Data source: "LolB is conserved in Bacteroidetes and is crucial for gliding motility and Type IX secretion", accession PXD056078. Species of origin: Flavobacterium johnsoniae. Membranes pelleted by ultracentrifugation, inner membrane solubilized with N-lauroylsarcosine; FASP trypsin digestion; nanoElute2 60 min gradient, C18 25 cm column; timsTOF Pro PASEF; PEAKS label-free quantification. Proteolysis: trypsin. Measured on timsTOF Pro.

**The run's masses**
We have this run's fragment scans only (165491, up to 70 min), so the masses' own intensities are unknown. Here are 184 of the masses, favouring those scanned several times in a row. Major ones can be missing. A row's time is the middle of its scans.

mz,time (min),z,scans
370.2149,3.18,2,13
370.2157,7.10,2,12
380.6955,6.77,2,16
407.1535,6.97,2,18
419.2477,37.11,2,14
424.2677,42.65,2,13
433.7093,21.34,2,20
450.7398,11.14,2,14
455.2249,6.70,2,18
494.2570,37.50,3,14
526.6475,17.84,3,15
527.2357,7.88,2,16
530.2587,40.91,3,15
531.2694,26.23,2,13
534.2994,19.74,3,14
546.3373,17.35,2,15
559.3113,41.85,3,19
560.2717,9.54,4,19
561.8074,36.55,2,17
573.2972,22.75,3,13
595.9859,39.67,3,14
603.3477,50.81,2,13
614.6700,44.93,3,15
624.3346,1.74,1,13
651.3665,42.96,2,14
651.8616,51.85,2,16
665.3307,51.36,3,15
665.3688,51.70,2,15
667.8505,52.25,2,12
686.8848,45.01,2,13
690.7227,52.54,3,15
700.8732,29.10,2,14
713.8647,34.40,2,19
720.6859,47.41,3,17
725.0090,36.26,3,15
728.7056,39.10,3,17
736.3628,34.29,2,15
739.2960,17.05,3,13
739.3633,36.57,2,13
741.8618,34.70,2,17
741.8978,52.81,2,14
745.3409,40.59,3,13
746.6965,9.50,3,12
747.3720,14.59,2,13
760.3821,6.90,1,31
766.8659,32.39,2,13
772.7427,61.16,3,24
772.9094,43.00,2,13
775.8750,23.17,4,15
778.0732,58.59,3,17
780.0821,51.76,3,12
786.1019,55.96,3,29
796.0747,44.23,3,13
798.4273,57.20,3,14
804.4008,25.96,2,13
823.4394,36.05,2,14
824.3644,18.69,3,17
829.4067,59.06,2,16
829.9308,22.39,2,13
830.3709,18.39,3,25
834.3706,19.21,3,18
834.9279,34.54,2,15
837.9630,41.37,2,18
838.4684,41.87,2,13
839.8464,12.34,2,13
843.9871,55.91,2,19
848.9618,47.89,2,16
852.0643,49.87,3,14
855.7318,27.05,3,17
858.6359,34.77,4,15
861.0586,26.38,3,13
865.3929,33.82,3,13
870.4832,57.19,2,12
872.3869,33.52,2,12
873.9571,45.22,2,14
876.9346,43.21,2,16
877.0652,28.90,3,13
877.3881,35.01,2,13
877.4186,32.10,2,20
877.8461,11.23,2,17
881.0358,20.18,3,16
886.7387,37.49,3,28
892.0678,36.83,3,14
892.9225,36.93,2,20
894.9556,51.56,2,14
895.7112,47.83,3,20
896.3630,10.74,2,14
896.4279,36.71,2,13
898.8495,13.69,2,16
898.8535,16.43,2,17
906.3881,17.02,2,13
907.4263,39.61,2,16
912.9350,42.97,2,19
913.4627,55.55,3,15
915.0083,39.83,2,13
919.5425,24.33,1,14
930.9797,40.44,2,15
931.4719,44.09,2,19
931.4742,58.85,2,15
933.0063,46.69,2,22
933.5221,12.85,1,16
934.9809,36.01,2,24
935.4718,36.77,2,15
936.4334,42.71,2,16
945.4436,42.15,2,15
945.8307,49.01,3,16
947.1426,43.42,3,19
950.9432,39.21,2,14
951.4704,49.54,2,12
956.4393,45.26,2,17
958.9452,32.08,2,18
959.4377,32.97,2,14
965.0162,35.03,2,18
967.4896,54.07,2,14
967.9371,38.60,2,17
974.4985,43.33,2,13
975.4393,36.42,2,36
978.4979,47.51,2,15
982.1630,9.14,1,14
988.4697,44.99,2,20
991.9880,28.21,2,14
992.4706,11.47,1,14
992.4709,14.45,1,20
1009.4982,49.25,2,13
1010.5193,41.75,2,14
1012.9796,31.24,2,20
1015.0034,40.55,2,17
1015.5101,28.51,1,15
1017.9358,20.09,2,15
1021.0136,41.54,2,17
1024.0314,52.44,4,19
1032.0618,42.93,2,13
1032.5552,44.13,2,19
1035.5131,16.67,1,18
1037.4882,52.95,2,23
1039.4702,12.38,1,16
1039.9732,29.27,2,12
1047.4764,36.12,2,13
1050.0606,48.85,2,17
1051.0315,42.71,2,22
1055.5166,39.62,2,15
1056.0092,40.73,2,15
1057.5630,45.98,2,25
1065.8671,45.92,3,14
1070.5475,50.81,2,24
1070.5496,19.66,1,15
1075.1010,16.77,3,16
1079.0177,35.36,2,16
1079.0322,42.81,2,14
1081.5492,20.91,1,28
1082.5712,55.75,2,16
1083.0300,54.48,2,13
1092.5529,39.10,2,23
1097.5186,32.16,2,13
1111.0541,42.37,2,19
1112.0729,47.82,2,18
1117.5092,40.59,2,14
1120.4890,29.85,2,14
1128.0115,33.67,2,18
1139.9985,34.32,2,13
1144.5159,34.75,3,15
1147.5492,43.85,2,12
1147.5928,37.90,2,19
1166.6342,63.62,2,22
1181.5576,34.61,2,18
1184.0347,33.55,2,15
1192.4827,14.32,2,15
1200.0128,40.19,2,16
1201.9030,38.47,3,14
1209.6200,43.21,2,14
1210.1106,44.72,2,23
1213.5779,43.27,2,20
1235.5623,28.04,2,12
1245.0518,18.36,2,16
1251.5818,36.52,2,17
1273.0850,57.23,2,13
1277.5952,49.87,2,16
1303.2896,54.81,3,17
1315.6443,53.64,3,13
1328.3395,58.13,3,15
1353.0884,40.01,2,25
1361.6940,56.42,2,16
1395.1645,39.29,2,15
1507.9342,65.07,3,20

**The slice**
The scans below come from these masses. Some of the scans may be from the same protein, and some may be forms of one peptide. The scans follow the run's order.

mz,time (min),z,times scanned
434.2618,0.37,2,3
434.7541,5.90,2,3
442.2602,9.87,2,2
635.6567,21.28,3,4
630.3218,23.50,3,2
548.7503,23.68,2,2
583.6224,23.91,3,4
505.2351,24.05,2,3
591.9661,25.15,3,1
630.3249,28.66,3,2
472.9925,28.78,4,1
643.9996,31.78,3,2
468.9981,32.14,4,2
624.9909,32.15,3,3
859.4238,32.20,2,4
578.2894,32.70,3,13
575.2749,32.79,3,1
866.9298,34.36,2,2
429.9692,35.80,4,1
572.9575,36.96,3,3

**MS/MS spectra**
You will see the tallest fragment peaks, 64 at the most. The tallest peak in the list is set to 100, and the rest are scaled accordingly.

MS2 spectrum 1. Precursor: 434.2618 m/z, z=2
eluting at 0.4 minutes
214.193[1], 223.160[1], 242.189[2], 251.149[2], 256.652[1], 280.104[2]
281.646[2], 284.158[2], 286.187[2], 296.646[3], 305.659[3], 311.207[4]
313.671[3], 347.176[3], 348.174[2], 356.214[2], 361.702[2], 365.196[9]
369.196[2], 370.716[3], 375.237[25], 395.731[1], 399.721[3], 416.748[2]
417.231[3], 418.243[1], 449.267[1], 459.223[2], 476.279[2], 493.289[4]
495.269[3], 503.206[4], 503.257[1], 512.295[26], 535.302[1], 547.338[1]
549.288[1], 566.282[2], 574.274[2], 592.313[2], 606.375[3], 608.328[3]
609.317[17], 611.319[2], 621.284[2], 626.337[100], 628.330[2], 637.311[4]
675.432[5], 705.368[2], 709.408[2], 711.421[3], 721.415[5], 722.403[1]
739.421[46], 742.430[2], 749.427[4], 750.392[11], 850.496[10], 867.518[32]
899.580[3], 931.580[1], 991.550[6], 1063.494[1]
Assignment: KINHLSR
Reliability: 99%
Protein: Large ribosomal subunit protein bL17 (rplQ, A5FN14)
Peak annotations: {"a2": 214.193, "b2": 242.189, "int(HL)": 251.149, "y4 2+": 256.652, "y5 2+": 313.671, "y6-NH3 2+": 361.702, "int(INH)": 365.196, "y3": 375.237, "b4": 493.289, "y4-NH3": 495.269, "y4": 512.295, "b5": 606.375, "y5-H2O": 608.328, "y5-NH3": 609.317, "y5": 626.337, "y6-H2O": 721.415, "y6-NH3": 722.403, "y6": 739.421, "precursor": 867.518}

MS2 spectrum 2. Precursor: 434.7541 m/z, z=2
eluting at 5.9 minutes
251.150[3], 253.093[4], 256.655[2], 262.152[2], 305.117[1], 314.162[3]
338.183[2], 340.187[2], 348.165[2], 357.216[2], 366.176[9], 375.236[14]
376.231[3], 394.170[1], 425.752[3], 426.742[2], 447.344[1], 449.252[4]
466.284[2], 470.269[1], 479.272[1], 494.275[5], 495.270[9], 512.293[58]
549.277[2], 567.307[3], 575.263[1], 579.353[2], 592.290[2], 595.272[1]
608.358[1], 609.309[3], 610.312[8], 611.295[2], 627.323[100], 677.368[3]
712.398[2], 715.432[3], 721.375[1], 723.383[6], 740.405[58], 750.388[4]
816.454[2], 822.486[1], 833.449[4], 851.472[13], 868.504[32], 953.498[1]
Relative to scan 1, this peptide measures about 0.98 Da heavier. Recurring here: scan 1's y3, y4 and y4 2+. Moved by the same mass, divided by the ion's charge: that scan's b4 to 494.275, y5 to 627.323, y5 2+ to 314.162, y6 to 740.405.
Assignment: KIN[Deamidated]HLSR
Reliability: 99%
Protein: Large ribosomal subunit protein bL17 (rplQ, A5FN14)
Peak annotations: {"int(HL)": 251.150, "int(N[Deamidated]H)": 253.093, "y4 2+": 256.655, "y2": 262.152, "y5 2+": 314.162, "int(HLS)": 338.183, "b3-NH3": 340.187, "b3": 357.216, "int(IN[Deamidated]H)": 366.176, "y3": 375.236, "precursor-H2O 2+": 425.752, "b4": 494.275, "y4-NH3": 495.270, "y4": 512.293, "y5-H2O": 609.309, "y5": 627.323, "b6-NH3": 677.368, "y6-NH3": 723.383, "y6": 740.405, "precursor": 868.504}

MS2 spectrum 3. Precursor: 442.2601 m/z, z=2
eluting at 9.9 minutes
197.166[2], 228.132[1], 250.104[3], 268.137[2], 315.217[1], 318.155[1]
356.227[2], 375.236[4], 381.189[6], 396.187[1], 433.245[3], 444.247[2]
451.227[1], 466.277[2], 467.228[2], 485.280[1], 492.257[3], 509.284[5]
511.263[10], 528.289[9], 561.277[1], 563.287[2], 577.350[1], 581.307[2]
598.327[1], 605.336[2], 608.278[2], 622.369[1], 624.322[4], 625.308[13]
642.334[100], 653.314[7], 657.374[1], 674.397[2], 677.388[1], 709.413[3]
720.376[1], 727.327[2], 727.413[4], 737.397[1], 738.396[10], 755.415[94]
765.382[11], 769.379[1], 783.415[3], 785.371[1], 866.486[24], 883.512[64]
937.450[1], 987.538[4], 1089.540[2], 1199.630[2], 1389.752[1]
Against scan 1, the neutral mass is about 16.00 Da heavier. Recurring here: scan 1's y3. Shifted by that mass: that scan's b4 to 509.284, b5 to 622.369, y4 to 528.289, y5 to 642.334, y6 to 755.415.
Assignment: KINH[Oxidation]LSR
Reliability: 90%
Protein: Large ribosomal subunit protein bL17 (rplQ, A5FN14)
Peak annotations: {"b3": 356.227, "y3": 375.236, "int(INH[Oxidation])": 381.189, "b4-NH3": 492.257, "b4": 509.284, "y4-NH3": 511.263, "y4": 528.289, "b5-NH3": 605.336, "b5": 622.369, "y5-H2O": 624.322, "y5-NH3": 625.308, "y5": 642.334, "y6-NH3": 738.396, "y6": 755.415, "precursor": 883.512}

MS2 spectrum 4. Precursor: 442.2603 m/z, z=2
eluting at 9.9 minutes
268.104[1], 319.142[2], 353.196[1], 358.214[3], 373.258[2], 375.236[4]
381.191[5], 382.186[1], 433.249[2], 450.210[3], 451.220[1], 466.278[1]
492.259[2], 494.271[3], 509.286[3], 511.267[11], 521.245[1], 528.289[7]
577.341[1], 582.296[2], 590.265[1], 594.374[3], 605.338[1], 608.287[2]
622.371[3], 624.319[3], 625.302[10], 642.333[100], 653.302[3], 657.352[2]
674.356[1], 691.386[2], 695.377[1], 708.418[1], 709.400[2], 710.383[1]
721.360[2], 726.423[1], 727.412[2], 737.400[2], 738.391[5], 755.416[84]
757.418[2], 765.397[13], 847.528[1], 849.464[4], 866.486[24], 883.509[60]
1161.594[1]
Same precursor as scan 3 and at about the same time. The peaks in common include scan 3's b4, b5, y3, y4, y5 and y6.
Assignment: KINH[Oxidation]LSR
Reliability: 90%
Protein: Large ribosomal subunit protein bL17 (rplQ, A5FN14)
Peak annotations: {"int(NH[Oxidation])": 268.104, "y3-NH3": 358.214, "y3": 375.236, "int(INH[Oxidation])": 381.191, "precursor-H2O 2+": 433.249, "b4-NH3": 492.259, "int(INH[Oxidation]L)": 494.271, "b4": 509.286, "y4-NH3": 511.267, "y4": 528.289, "a5": 594.374, "b5-NH3": 605.338, "b5": 622.371, "y5-H2O": 624.319, "y5-NH3": 625.302, "y5": 642.333, "b6-H2O": 691.386, "b6": 709.400, "y6-H2O": 737.400, "y6-NH3": 738.391, "y6": 755.416, "precursor": 883.509}

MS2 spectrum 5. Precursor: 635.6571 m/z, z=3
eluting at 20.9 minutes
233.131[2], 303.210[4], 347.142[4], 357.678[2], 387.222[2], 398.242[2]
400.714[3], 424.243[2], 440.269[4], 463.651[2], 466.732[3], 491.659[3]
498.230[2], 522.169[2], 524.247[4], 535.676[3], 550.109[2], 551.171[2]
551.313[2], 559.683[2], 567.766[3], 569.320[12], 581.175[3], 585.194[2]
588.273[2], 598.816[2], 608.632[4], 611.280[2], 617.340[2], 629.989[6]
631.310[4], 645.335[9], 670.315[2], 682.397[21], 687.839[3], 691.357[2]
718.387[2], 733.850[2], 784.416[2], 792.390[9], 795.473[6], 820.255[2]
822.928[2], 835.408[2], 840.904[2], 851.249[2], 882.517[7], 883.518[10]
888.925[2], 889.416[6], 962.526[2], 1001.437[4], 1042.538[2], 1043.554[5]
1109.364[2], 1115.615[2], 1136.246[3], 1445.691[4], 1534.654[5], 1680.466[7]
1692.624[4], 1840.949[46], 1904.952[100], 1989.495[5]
Assignment: KAM[Oxidation]LANM[Oxidation]AC[Carbamidomethyl]SLIEHKR
Reliability: 99%
Protein: Large ribosomal subunit protein bL17 (rplQ, A5FN14)
Peak annotations: {"y2": 303.210, "y6 2+": 398.242, "y3": 440.269, "y4": 569.320, "a6": 617.340, "b6": 645.335, "y5": 682.397, "y11 2+": 687.839, "y6": 795.473, "y7": 882.517, "y15 2+": 888.925, "y8": 1042.538, "y12": 1445.691}

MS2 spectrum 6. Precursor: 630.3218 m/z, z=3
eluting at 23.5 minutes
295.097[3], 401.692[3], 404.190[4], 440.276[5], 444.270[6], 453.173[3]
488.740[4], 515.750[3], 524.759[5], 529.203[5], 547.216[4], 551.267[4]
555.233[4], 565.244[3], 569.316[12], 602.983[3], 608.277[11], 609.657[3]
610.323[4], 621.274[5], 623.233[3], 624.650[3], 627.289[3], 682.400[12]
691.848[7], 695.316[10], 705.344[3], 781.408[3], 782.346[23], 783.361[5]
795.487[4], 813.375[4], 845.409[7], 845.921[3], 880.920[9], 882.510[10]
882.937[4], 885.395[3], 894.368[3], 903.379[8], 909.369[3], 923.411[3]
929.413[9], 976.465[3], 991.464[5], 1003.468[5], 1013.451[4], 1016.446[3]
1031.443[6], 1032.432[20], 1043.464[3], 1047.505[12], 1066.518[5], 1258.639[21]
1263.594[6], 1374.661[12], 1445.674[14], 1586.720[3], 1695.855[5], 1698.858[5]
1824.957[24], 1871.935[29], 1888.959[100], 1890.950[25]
Against scan 5, this peptide measures about 16.01 Da lighter. The peaks in common include that scan's y3, y4, y5, y6, y7 and y12. Shifted by that mass, divided by the ion's charge: scan 5's y15 2+ to 880.920.
Assignment: KAMLANM[Oxidation]AC[Carbamidomethyl]SLIEHKR
Reliability: 98%
Protein: Large ribosomal subunit protein bL17 (rplQ, A5FN14)
Peak annotations: {"y3": 440.276, "b4": 444.270, "y4": 569.316, "precursor-NH3 3+": 624.650, "y5": 682.400, "y6": 795.487, "y14 2+": 845.409, "y15 2+": 880.920, "y7": 882.510, "y11": 1374.661, "y12": 1445.674, "b14": 1586.720, "precursor": 1888.959}

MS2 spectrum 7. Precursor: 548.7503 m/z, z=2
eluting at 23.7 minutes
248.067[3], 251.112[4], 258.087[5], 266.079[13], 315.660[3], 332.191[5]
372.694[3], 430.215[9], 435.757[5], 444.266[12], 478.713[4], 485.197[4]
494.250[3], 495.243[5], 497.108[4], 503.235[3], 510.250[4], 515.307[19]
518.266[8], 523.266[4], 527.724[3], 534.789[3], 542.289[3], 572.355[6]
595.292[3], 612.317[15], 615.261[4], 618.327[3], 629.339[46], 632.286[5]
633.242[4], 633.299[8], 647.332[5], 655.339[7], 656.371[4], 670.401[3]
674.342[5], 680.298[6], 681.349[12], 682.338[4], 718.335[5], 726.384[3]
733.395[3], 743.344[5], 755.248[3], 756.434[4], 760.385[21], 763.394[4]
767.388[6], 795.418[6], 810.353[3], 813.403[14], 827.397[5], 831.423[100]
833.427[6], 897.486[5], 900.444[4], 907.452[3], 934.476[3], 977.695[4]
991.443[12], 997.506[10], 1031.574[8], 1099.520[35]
Assignment: KAMLANMAC[Carbamidomethyl]S
Reliability: 99%
Protein: Large ribosomal subunit protein bL17 (rplQ, A5FN14)
Peak annotations: {"y2-H2O": 248.067, "y2": 266.079, "int(MLAN)": 430.215, "b4": 444.266, "b5": 515.307, "b6-NH3": 612.317, "b6": 629.339, "b7-NH3": 743.344, "b7": 760.385, "b8-H2O": 813.403, "b8": 831.423, "b9": 991.443}

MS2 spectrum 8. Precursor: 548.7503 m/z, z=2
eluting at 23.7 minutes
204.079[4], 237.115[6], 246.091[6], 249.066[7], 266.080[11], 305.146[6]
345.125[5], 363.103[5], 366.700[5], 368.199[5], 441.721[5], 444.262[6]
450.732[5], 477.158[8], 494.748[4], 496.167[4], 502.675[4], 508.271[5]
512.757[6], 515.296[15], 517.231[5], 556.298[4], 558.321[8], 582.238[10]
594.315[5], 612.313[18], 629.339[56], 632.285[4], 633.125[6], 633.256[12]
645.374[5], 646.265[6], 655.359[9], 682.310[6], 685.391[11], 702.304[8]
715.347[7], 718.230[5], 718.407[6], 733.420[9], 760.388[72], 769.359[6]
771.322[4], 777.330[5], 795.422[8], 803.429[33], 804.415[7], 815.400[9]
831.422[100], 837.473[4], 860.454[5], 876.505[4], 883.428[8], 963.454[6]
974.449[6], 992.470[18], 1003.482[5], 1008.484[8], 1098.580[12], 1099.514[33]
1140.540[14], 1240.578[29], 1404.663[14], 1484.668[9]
The same precursor as scan 7 and at about the same time. The peaks in common include that scan's b4, b5, b6, b7, b8 and y2.
Assignment: KAMLANMAC[Carbamidomethyl]S
Reliability: 98%
Protein: Large ribosomal subunit protein bL17 (rplQ, A5FN14)
Peak annotations: {"y2": 266.080, "b4": 444.262, "int(NMAC[Carbamidomethyl])": 477.158, "b5": 515.296, "b6-NH3": 612.313, "b6": 629.339, "b7": 760.388, "a8": 803.429, "b8": 831.422}

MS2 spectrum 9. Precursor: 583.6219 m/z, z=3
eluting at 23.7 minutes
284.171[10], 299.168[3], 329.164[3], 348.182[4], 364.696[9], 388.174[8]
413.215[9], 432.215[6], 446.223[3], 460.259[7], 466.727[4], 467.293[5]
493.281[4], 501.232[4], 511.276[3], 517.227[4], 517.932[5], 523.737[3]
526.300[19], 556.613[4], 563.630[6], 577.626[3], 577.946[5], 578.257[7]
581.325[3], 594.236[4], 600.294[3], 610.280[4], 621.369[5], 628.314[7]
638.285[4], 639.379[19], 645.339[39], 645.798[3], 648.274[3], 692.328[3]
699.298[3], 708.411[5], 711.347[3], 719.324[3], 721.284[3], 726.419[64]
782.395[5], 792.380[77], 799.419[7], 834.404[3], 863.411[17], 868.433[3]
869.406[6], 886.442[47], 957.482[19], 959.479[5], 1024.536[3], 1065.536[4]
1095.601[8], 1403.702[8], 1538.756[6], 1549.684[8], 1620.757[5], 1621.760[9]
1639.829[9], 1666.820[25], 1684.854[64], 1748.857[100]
Relative to scan 5, this peptide measures about 156.11 Da lighter. The peaks in common include scan 5's b6. Moved by the same mass: that scan's y3 to 284.171 (y2 here), y4 to 413.215 (y3 here), y5 to 526.300 (y4 here), y6 to 639.379 (y5 here), y7 to 726.419 (y6 here).
Assignment: KAM[Oxidation]LANM[Oxidation]AC[Carbamidomethyl]SLIEHK
Reliability: 99%
Protein: Large ribosomal subunit protein bL17 (rplQ, A5FN14)
Peak annotations: {"y2": 284.171, "b3-H2O": 329.164, "b7-NH3 2+": 388.174, "y3": 413.215, "b8 2+": 432.215, "b4": 460.259, "int(LIEH)": 493.281, "y4": 526.300, "precursor-H2O 3+": 577.626, "precursor-NH3 3+": 577.946, "y5-H2O": 621.369, "b6-NH3": 628.314, "y5": 639.379, "b6": 645.339, "y6-H2O": 708.411, "y6": 726.419, "b7": 792.380, "b8-CH4SO": 799.419, "b8": 863.411, "y7-H2O": 868.433, "y7-NH3": 869.406, "y7": 886.442, "y8": 957.482, "b14-CH4SO": 1538.756, "y14": 1620.757, "y14 isotope": 1621.760, "precursor": 1748.857}

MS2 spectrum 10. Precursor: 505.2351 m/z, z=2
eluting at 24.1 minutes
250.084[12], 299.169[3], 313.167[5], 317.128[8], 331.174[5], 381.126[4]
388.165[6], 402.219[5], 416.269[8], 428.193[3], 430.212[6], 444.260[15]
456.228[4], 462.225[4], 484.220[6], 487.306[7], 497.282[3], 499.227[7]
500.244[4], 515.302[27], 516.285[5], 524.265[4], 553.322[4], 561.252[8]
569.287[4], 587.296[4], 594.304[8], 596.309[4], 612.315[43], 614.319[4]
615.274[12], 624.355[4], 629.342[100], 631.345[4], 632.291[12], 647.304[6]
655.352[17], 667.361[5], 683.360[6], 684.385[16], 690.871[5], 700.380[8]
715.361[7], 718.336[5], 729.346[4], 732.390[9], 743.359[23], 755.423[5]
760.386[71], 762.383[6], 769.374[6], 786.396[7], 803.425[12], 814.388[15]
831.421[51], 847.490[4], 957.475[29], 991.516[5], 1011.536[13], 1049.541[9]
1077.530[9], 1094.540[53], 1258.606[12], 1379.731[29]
Against scan 7, this peptide measures about 87.03 Da lighter. Recurring here: scan 7's b4, b5, b6, b7 and b8.
Assignment: KAMLANMAC[Carbamidomethyl]
Reliability: 99%
Protein: Large ribosomal subunit protein bL17 (rplQ, A5FN14)
Peak annotations: {"y2": 250.084, "int(LAN)": 299.169, "b3-H2O": 313.167, "int(ANM)": 317.128, "b3": 331.174, "y3": 381.126, "int(ANMA)": 388.165, "a4": 416.269, "int(MLAN)": 430.212, "b4": 444.260, "a5": 487.306, "b5-H2O": 497.282, "b5": 515.302, "b6-NH3": 612.315, "b6": 629.342, "a7": 732.390, "b7-NH3": 743.359, "b7": 760.386, "a8": 803.425, "b8-NH3": 814.388, "b8": 831.421}

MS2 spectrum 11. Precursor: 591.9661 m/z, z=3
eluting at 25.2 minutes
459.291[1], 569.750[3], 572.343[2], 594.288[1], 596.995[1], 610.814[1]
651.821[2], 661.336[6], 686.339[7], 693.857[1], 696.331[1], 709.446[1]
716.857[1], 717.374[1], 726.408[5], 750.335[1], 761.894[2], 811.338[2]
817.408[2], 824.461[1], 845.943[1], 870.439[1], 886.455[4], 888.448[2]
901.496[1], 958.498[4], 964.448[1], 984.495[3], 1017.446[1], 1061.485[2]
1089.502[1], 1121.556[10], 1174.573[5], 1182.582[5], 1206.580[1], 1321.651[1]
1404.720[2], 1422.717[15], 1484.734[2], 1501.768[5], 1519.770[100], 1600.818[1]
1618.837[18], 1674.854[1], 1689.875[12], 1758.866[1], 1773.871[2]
Assignment: K[Carbamidomethyl]AMLANMAC[Carbamidomethyl]SLIEHK
Reliability: 30%
Alternatives: KAM[Carbamidomethyl]LANMAC[Carbamidomethyl]SLIEHK (5%)
Protein: Large ribosomal subunit protein bL17 (rplQ, A5FN14), if the peptide is right
Peak annotations, assuming the first: {"y12 2+": 693.857, "y6": 726.408, "b7": 817.408, "b8-H2O": 870.439, "y7": 886.455, "b8": 888.448}

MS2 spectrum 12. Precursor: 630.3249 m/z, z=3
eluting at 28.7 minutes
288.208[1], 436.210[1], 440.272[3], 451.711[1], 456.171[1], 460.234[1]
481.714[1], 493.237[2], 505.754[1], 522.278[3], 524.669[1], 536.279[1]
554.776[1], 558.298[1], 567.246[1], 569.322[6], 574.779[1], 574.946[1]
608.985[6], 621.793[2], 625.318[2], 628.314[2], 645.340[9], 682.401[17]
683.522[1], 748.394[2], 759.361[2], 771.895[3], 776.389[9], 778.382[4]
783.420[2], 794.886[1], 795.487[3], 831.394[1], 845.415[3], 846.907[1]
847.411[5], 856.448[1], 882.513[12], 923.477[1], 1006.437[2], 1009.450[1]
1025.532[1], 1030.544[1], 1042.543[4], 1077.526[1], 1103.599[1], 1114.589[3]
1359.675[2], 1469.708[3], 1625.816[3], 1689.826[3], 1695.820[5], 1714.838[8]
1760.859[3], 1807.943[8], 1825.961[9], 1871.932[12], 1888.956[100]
Same precursor as scan 6, but 5 min later. A modification may sit on another residue here, which would move the fragments between the two sites. Shared peaks include that scan's y3, y4, y5, y6, y7 and y14 2+.
Assignment: KAM[Oxidation]LANMAC[Carbamidomethyl]SLIEHKR
Reliability: 99%
Protein: Large ribosomal subunit protein bL17 (rplQ, A5FN14)
Peak annotations: {"y3": 440.272, "y4": 569.322, "b6-NH3": 628.314, "b6": 645.340, "y5": 682.401, "b7-NH3": 759.361, "y13 2+": 771.895, "b7": 776.389, "b8-CH4SO": 783.420, "y6": 795.487, "y14 2+": 845.415, "b8": 847.411, "y7": 882.513, "y8-NH3": 1025.532, "y8": 1042.543, "y14-CH4SO": 1625.816, "y14": 1689.826, "b15": 1714.838, "y15": 1760.859, "precursor": 1888.956}

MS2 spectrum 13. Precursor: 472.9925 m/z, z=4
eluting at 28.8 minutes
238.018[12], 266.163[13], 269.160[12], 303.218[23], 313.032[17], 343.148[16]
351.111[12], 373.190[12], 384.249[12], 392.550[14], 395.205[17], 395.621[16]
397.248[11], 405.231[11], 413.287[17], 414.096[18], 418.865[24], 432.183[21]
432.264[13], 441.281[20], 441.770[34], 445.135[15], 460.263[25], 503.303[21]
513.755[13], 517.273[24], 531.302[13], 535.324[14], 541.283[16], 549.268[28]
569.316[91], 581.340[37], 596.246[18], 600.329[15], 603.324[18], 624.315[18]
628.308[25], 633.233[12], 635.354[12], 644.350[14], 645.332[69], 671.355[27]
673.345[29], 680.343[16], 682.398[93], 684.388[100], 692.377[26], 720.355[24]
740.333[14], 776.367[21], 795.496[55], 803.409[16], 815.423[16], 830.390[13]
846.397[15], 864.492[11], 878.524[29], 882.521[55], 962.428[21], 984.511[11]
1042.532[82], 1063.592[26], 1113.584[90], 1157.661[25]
Same neutral mass as scan 6, at another charge, but 5 min later. A modification may sit on another residue here, which would move the fragments between the two sites. Recurring here: that scan's y4, y5, y6 and y7.
Assignment: KAM[Oxidation]LANMAC[Carbamidomethyl]SLIEHKR
Reliability: 99%
Protein: Large ribosomal subunit protein bL17 (rplQ, A5FN14)
Peak annotations: {"int(HK)": 266.163, "y2": 303.218, "int(EHK)": 395.205, "a4": 432.264, "y7 2+": 441.770, "b4": 460.263, "a5": 503.303, "b5": 531.302, "y4": 569.316, "b6-CH4SO": 581.340, "b6-NH3": 628.308, "b6": 645.332, "y5": 682.398, "b7": 776.367, "y6": 795.496, "b8-NH3": 830.390, "y7-H2O": 864.492, "y7": 882.521, "y8": 1042.532, "y9": 1113.584}

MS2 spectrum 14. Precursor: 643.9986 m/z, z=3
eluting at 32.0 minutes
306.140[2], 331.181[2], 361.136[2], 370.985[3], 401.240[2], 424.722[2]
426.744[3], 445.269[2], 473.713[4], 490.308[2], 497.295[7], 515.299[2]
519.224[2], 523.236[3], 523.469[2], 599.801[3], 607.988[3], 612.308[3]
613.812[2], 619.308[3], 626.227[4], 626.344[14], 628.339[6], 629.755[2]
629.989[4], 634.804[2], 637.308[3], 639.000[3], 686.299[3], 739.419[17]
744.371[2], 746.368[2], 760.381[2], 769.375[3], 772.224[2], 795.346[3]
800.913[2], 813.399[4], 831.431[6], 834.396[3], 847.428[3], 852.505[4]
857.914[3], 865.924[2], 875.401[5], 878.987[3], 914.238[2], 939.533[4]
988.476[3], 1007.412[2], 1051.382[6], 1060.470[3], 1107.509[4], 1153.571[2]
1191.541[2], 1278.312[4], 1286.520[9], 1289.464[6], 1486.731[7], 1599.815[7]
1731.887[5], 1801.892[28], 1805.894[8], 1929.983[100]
Assignment: KAMLANMAC[Carbamidomethyl]SLIEHK[Carbamidomethyl]R
Reliability: 35%
Alternatives: KAMLANMAC[Carbamidomethyl]SLIEH[Carbamidomethyl]KR (35%)
Protein: Large ribosomal subunit protein bL17 (rplQ, A5FN14), if the peptide is right
Peak annotations, assuming the first: {"b3": 331.181, "y3": 497.295, "b5": 515.299, "b6-NH3": 612.308, "y4": 626.344, "y5": 739.419, "b7": 760.381, "b8-H2O": 813.399, "b8": 831.431, "y6": 852.505, "y14 2+": 865.924, "y7": 939.533, "b10-H2O": 1060.470, "y9-NH3": 1153.571, "y12": 1486.731, "y13": 1599.815, "y15": 1801.892, "precursor": 1929.983}

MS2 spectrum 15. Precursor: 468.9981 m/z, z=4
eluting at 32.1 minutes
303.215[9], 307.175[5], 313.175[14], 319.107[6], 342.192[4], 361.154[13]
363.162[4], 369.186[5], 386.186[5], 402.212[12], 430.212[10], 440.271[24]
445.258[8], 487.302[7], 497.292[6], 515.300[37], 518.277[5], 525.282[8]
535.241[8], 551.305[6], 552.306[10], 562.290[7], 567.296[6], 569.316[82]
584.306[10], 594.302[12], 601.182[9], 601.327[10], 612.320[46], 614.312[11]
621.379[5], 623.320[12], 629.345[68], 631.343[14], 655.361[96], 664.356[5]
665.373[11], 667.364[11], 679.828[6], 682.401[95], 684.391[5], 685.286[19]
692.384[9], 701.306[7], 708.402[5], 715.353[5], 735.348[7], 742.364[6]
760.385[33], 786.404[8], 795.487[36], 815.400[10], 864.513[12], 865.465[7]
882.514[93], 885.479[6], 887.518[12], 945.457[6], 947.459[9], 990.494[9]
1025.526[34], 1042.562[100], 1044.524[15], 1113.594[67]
Relative to scan 13, the neutral mass is about 15.98 Da lighter. Shared peaks include that scan's y2, y4, y5, y6, y7 and y9. Shifted by that mass: that scan's b6 to 629.345, b7 to 760.385.
Assignment: KAMLANMAC[Carbamidomethyl]SLIEHKR
Reliability: 99%
Protein: Large ribosomal subunit protein bL17 (rplQ, A5FN14)
Peak annotations: {"y2": 303.215, "b3-H2O": 313.175, "int(AC[Carbamidomethyl]S)": 319.107, "int(C[Carbamidomethyl]SL)": 361.154, "int(MLAN)": 430.212, "y3": 440.271, "b5-H2O": 497.292, "b5": 515.300, "y4-H2O": 551.305, "y4": 569.316, "b6-NH3": 612.320, "y10-NH3 2+": 614.312, "b6": 629.345, "y5-NH3": 665.373, "y11 2+": 679.828, "y5": 682.401, "y12 2+": 715.353, "b7-H2O": 742.364, "b7": 760.385, "y6": 795.487, "y7-H2O": 864.513, "y7": 882.514, "y8-NH3": 1025.526, "y8": 1042.562, "y9": 1113.594}

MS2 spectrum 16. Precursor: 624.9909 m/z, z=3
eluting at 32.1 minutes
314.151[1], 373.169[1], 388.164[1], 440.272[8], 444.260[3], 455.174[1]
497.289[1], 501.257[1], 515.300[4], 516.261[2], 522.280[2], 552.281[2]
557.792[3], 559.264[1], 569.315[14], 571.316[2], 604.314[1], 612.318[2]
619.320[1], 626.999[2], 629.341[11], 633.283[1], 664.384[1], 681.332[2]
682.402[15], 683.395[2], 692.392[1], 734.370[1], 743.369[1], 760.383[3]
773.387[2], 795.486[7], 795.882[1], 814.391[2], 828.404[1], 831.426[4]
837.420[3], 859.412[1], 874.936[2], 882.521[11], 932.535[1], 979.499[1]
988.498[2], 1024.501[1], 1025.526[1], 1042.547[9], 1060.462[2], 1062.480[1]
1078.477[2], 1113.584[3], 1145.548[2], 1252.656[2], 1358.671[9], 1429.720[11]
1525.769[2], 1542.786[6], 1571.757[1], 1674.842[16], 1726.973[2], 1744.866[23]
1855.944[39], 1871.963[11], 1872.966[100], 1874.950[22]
Same neutral mass as scan 15, in a different charge state and at about the same time. Recurring here: that scan's b7, y3, y4, y5, y6, y7, y8 and y9.
Assignment: KAMLANMAC[Carbamidomethyl]SLIEHKR
Reliability: 99%
Protein: Large ribosomal subunit protein bL17 (rplQ, A5FN14)
Peak annotations: {"b3-NH3": 314.151, "int(ANMA)": 388.164, "y3": 440.272, "b4": 444.260, "b5-H2O": 497.289, "b5": 515.300, "y4-NH3": 552.281, "y4": 569.315, "b6-NH3": 612.318, "precursor-NH3 3+": 619.320, "b6": 629.341, "y5-H2O": 664.384, "y5": 682.402, "b7-NH3": 743.369, "b7": 760.383, "y6": 795.486, "b8-NH3": 814.391, "y14-H2O 2+": 828.404, "b8": 831.426, "y14 2+": 837.420, "y7": 882.521, "y8-NH3": 1025.526, "y8": 1042.547, "b10-H2O": 1060.462, "b10": 1078.477, "y9": 1113.584, "y11": 1358.671, "y12": 1429.720, "y13-NH3": 1525.769, "y13": 1542.786, "y15": 1744.866, "precursor": 1872.966}

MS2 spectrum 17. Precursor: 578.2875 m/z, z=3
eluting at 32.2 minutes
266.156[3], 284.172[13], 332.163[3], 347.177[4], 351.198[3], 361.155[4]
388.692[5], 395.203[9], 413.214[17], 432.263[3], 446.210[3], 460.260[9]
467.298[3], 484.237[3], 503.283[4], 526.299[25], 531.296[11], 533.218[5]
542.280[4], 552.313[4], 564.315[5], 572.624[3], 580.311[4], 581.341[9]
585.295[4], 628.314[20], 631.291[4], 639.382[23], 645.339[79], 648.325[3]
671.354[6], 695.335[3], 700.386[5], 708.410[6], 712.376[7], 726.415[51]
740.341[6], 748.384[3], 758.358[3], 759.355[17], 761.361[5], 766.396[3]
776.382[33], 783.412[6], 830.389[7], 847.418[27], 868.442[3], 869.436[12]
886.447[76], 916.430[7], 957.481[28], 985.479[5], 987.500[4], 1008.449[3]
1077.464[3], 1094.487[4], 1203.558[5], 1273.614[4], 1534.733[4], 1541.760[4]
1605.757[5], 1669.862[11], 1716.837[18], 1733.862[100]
Relative to scan 9, this peptide measures about 16.00 Da lighter. Recurring here: that scan's b6, y2, y3, y4, y5, y6, y7 and y8. Moved by the same mass: that scan's b7 to 776.382, b8 to 847.418.
Assignment: KAM[Oxidation]LANMAC[Carbamidomethyl]SLIEHK
Reliability: 99%
Protein: Large ribosomal subunit protein bL17 (rplQ, A5FN14)
Peak annotations: {"b5 2+": 266.156, "y2": 284.172, "int(AM[Oxidation]L)": 332.163, "b3": 347.177, "int(C[Carbamidomethyl]SL)": 361.155, "b7 2+": 388.692, "y3-H2O": 395.203, "y3": 413.214, "a4": 432.263, "int(M[Oxidation]LAN)": 446.210, "b4": 460.260, "b5-CH4SO": 467.298, "y4": 526.299, "b5": 531.296, "b6-CH4SO": 581.341, "b6-NH3": 628.314, "y5": 639.382, "b6": 645.339, "y6-H2O": 708.410, "y6": 726.415, "a7": 748.384, "b7-NH3": 759.355, "b7": 776.382, "b8-NH3": 830.389, "b8": 847.418, "y7-H2O": 868.442, "y7": 886.447, "y8": 957.481, "b10-NH3": 1077.464, "b10": 1094.487, "y11": 1273.614}

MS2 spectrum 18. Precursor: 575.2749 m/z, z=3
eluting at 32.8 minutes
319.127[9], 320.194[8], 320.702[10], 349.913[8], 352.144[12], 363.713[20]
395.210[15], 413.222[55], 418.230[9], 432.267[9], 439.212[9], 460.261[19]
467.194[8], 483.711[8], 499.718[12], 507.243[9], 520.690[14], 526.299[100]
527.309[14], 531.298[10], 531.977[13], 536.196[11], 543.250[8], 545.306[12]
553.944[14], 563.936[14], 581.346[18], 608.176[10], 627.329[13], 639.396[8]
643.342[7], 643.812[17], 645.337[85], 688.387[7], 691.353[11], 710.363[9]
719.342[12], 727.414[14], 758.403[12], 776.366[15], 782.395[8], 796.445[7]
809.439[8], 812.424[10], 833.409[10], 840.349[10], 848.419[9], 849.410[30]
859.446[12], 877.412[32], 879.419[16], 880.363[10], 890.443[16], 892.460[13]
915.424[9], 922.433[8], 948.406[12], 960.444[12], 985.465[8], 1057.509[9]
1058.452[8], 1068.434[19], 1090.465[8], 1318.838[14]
Against scan 17, this peptide measures about 9.04 Da lighter. Recurring here: scan 17's b4, b5, b6, b7, y3 and y4. Shifted by that mass: that scan's y7 to 877.412.
Assignment: KAM[Oxidation]LANMAC[Trioxidation]SLIEHK
Reliability: 90%
Protein: Large ribosomal subunit protein bL17 (rplQ, A5FN14)
Peak annotations: {"y5 2+": 320.194, "y6 2+": 363.713, "y3-H2O": 395.210, "y3": 413.222, "a4": 432.267, "y7 2+": 439.212, "b4": 460.261, "b9 2+": 499.718, "y4": 526.299, "b5": 531.298, "precursor-CH4SO 3+": 553.944, "b6-CH4SO": 581.346, "b6-H2O": 627.329, "b6": 645.337, "b7": 776.366, "y7": 877.412, "b10-NH3": 1068.434}

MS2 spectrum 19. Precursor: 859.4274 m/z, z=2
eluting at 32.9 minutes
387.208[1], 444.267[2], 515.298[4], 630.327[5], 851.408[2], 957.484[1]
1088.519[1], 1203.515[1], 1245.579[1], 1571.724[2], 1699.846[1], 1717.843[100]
Assignment: KAMLAN[Deamidated]MAC[Carbamidomethyl]SLIEHK
Reliability: 90%
Protein: Large ribosomal subunit protein bL17 (rplQ, A5FN14)
Peak annotations: {"b4": 444.267, "b5": 515.298, "b6": 630.327, "y8": 957.484, "y9": 1088.519, "b14": 1571.724, "precursor": 1717.843}

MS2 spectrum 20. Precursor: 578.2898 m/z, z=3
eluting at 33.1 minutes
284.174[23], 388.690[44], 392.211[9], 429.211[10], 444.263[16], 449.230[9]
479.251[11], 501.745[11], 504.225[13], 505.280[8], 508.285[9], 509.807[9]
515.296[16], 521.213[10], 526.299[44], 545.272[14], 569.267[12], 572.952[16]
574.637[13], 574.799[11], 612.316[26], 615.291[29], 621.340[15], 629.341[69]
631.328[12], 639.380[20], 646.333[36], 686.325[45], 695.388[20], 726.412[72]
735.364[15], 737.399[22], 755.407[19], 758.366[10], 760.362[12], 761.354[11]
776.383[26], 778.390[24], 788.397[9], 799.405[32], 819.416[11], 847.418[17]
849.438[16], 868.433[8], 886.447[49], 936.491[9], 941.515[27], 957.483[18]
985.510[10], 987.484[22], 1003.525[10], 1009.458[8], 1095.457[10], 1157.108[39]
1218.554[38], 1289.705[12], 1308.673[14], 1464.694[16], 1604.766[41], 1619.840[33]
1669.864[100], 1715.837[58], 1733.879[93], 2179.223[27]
Same precursor as scan 17. A modification may sit on another residue here, which would move the fragments between the two sites. The peaks in common include scan 17's b7 2+, b8, y2, y4, y5, y6, y7 and y8.
Assignment: KAMLANM[Oxidation]AC[Carbamidomethyl]SLIEHK
Reliability: 99%
Protein: Large ribosomal subunit protein bL17 (rplQ, A5FN14)
Peak annotations: {"y2": 284.174, "b7 2+": 388.690, "b4": 444.263, "y8 2+": 479.251, "b9 2+": 504.225, "y4-H2O": 508.285, "b5": 515.296, "y4": 526.299, "b6-NH3": 612.316, "b6": 629.341, "y5": 639.380, "y6": 726.412, "b7-H2O": 758.366, "b7": 776.383, "a8": 819.416, "b8": 847.418, "y7-H2O": 868.433, "y7": 886.447, "y8": 957.483, "y10": 1218.554, "y14": 1604.766}

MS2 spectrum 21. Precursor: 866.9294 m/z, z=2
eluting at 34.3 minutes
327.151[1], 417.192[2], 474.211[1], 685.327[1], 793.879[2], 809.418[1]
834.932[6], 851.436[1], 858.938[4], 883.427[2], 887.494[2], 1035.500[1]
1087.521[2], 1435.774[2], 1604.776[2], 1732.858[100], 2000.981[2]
Assignment: KAMLANM[Oxidation]AC[Carbamidomethyl]SLIEHK
Reliability: 40%
Alternatives: KAM[Oxidation]LANMAC[Carbamidomethyl]SLIEHK (20%)
Protein: Large ribosomal subunit protein bL17 (rplQ, A5FN14), if the peptide is right
Peak annotations, assuming the first: {"b14 2+": 793.879, "precursor-CH4SO 2+": 834.932, "y14": 1604.776, "precursor": 1732.858}

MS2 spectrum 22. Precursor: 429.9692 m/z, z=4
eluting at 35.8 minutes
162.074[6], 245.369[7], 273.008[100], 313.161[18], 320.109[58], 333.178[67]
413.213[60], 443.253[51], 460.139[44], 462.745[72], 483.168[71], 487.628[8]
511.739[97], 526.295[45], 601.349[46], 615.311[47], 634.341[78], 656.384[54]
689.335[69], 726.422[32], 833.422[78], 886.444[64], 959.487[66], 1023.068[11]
Against scan 17, the neutral mass is about 15.99 Da lighter. Shared peaks include scan 17's y3, y4, y6 and y7.
Assignment: KAMLANMAC[Carbamidomethyl]SLIEHK
Reliability: 90%
Protein: Large ribosomal subunit protein bL17 (rplQ, A5FN14)
Peak annotations: {"y3": 413.213, "y4": 526.295, "y6": 726.422, "y7": 886.444}

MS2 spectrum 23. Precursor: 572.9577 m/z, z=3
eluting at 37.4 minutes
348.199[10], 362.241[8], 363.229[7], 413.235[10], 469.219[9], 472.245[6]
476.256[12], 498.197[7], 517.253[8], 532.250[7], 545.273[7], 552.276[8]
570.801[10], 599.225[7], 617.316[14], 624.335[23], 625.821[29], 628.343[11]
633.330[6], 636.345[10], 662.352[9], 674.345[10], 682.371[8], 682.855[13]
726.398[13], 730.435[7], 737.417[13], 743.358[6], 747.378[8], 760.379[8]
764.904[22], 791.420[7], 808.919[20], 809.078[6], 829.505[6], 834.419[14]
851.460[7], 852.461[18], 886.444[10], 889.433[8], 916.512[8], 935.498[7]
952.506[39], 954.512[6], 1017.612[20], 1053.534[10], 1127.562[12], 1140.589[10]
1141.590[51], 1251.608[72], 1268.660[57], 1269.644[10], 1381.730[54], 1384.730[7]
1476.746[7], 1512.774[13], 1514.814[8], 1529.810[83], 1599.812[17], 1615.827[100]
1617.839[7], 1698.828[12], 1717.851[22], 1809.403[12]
Assignment: KAMLANMAC[Carbamidomethyl]SLIEHK
Reliability: 60%
Protein: Large ribosomal subunit protein bL17 (rplQ, A5FN14), if the peptide is right
Peak annotations: {"b7-NH3": 743.358, "b7": 760.379, "y7": 886.444}
Another precursor seems to contribute: VSFLQSTTNLDFSKK (3+), giving y3 362.241, y5 624.335, b6 662.352, y6 737.417, y7 851.460, y8 952.506, y10 1140.589, y12 1381.730, y14 1615.827

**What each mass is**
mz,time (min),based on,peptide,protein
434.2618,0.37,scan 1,KINHLSR,rplQ
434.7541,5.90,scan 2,KIN[Deamidated]HLSR,rplQ
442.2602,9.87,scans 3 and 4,KINH[Oxidation]LSR,rplQ
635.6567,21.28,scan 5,KAM[Oxidation]LANM[Oxidation]AC[Carbamidomethyl]SLIEHKR,rplQ
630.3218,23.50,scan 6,KAMLANM[Oxidation]AC[Carbamidomethyl]SLIEHKR,rplQ
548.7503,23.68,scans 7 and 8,KAMLANMAC[Carbamidomethyl]S,rplQ
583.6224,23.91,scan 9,KAM[Oxidation]LANM[Oxidation]AC[Carbamidomethyl]SLIEHK,rplQ
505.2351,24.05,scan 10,KAMLANMAC[Carbamidomethyl],rplQ
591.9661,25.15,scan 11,K[Carbamidomethyl]AMLANMAC[Carbamidomethyl]SLIEHK (only a guess),"rplQ, if the peptide is right"
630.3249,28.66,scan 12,KAM[Oxidation]LANMAC[Carbamidomethyl]SLIEHKR,rplQ
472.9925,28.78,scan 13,KAM[Oxidation]LANMAC[Carbamidomethyl]SLIEHKR,rplQ
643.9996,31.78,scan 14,KAMLANMAC[Carbamidomethyl]SLIEHK[Carbamidomethyl]R (only a guess),"rplQ, if the peptide is right"
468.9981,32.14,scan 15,KAMLANMAC[Carbamidomethyl]SLIEHKR,rplQ
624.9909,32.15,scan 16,KAMLANMAC[Carbamidomethyl]SLIEHKR,rplQ
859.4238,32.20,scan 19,KAMLAN[Deamidated]MAC[Carbamidomethyl]SLIEHK,rplQ
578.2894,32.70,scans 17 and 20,KAM[Oxidation]LANMAC[Carbamidomethyl]SLIEHK,rplQ
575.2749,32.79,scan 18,KAM[Oxidation]LANMAC[Trioxidation]SLIEHK,rplQ
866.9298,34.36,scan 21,KAMLANM[Oxidation]AC[Carbamidomethyl]SLIEHK (only a guess),"rplQ, if the peptide is right"
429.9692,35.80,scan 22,KAMLANMAC[Carbamidomethyl]SLIEHK,rplQ
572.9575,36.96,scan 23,KAMLANMAC[Carbamidomethyl]SLIEHK (uncertain),"rplQ, if the peptide is right"

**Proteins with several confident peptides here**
- Scans 1, 2, 3, 4, 5, 6, 7, 8, 9, 10, 12, 13, 15, 16, 17, 18, 19, 20 and 22: 5 peptides of Large ribosomal subunit protein bL17 (rplQ, A5FN14). These scans cover residues 6-12 and 18-33 of its 163 residues. Scans 11, 14, 21 and 23 may belong here too.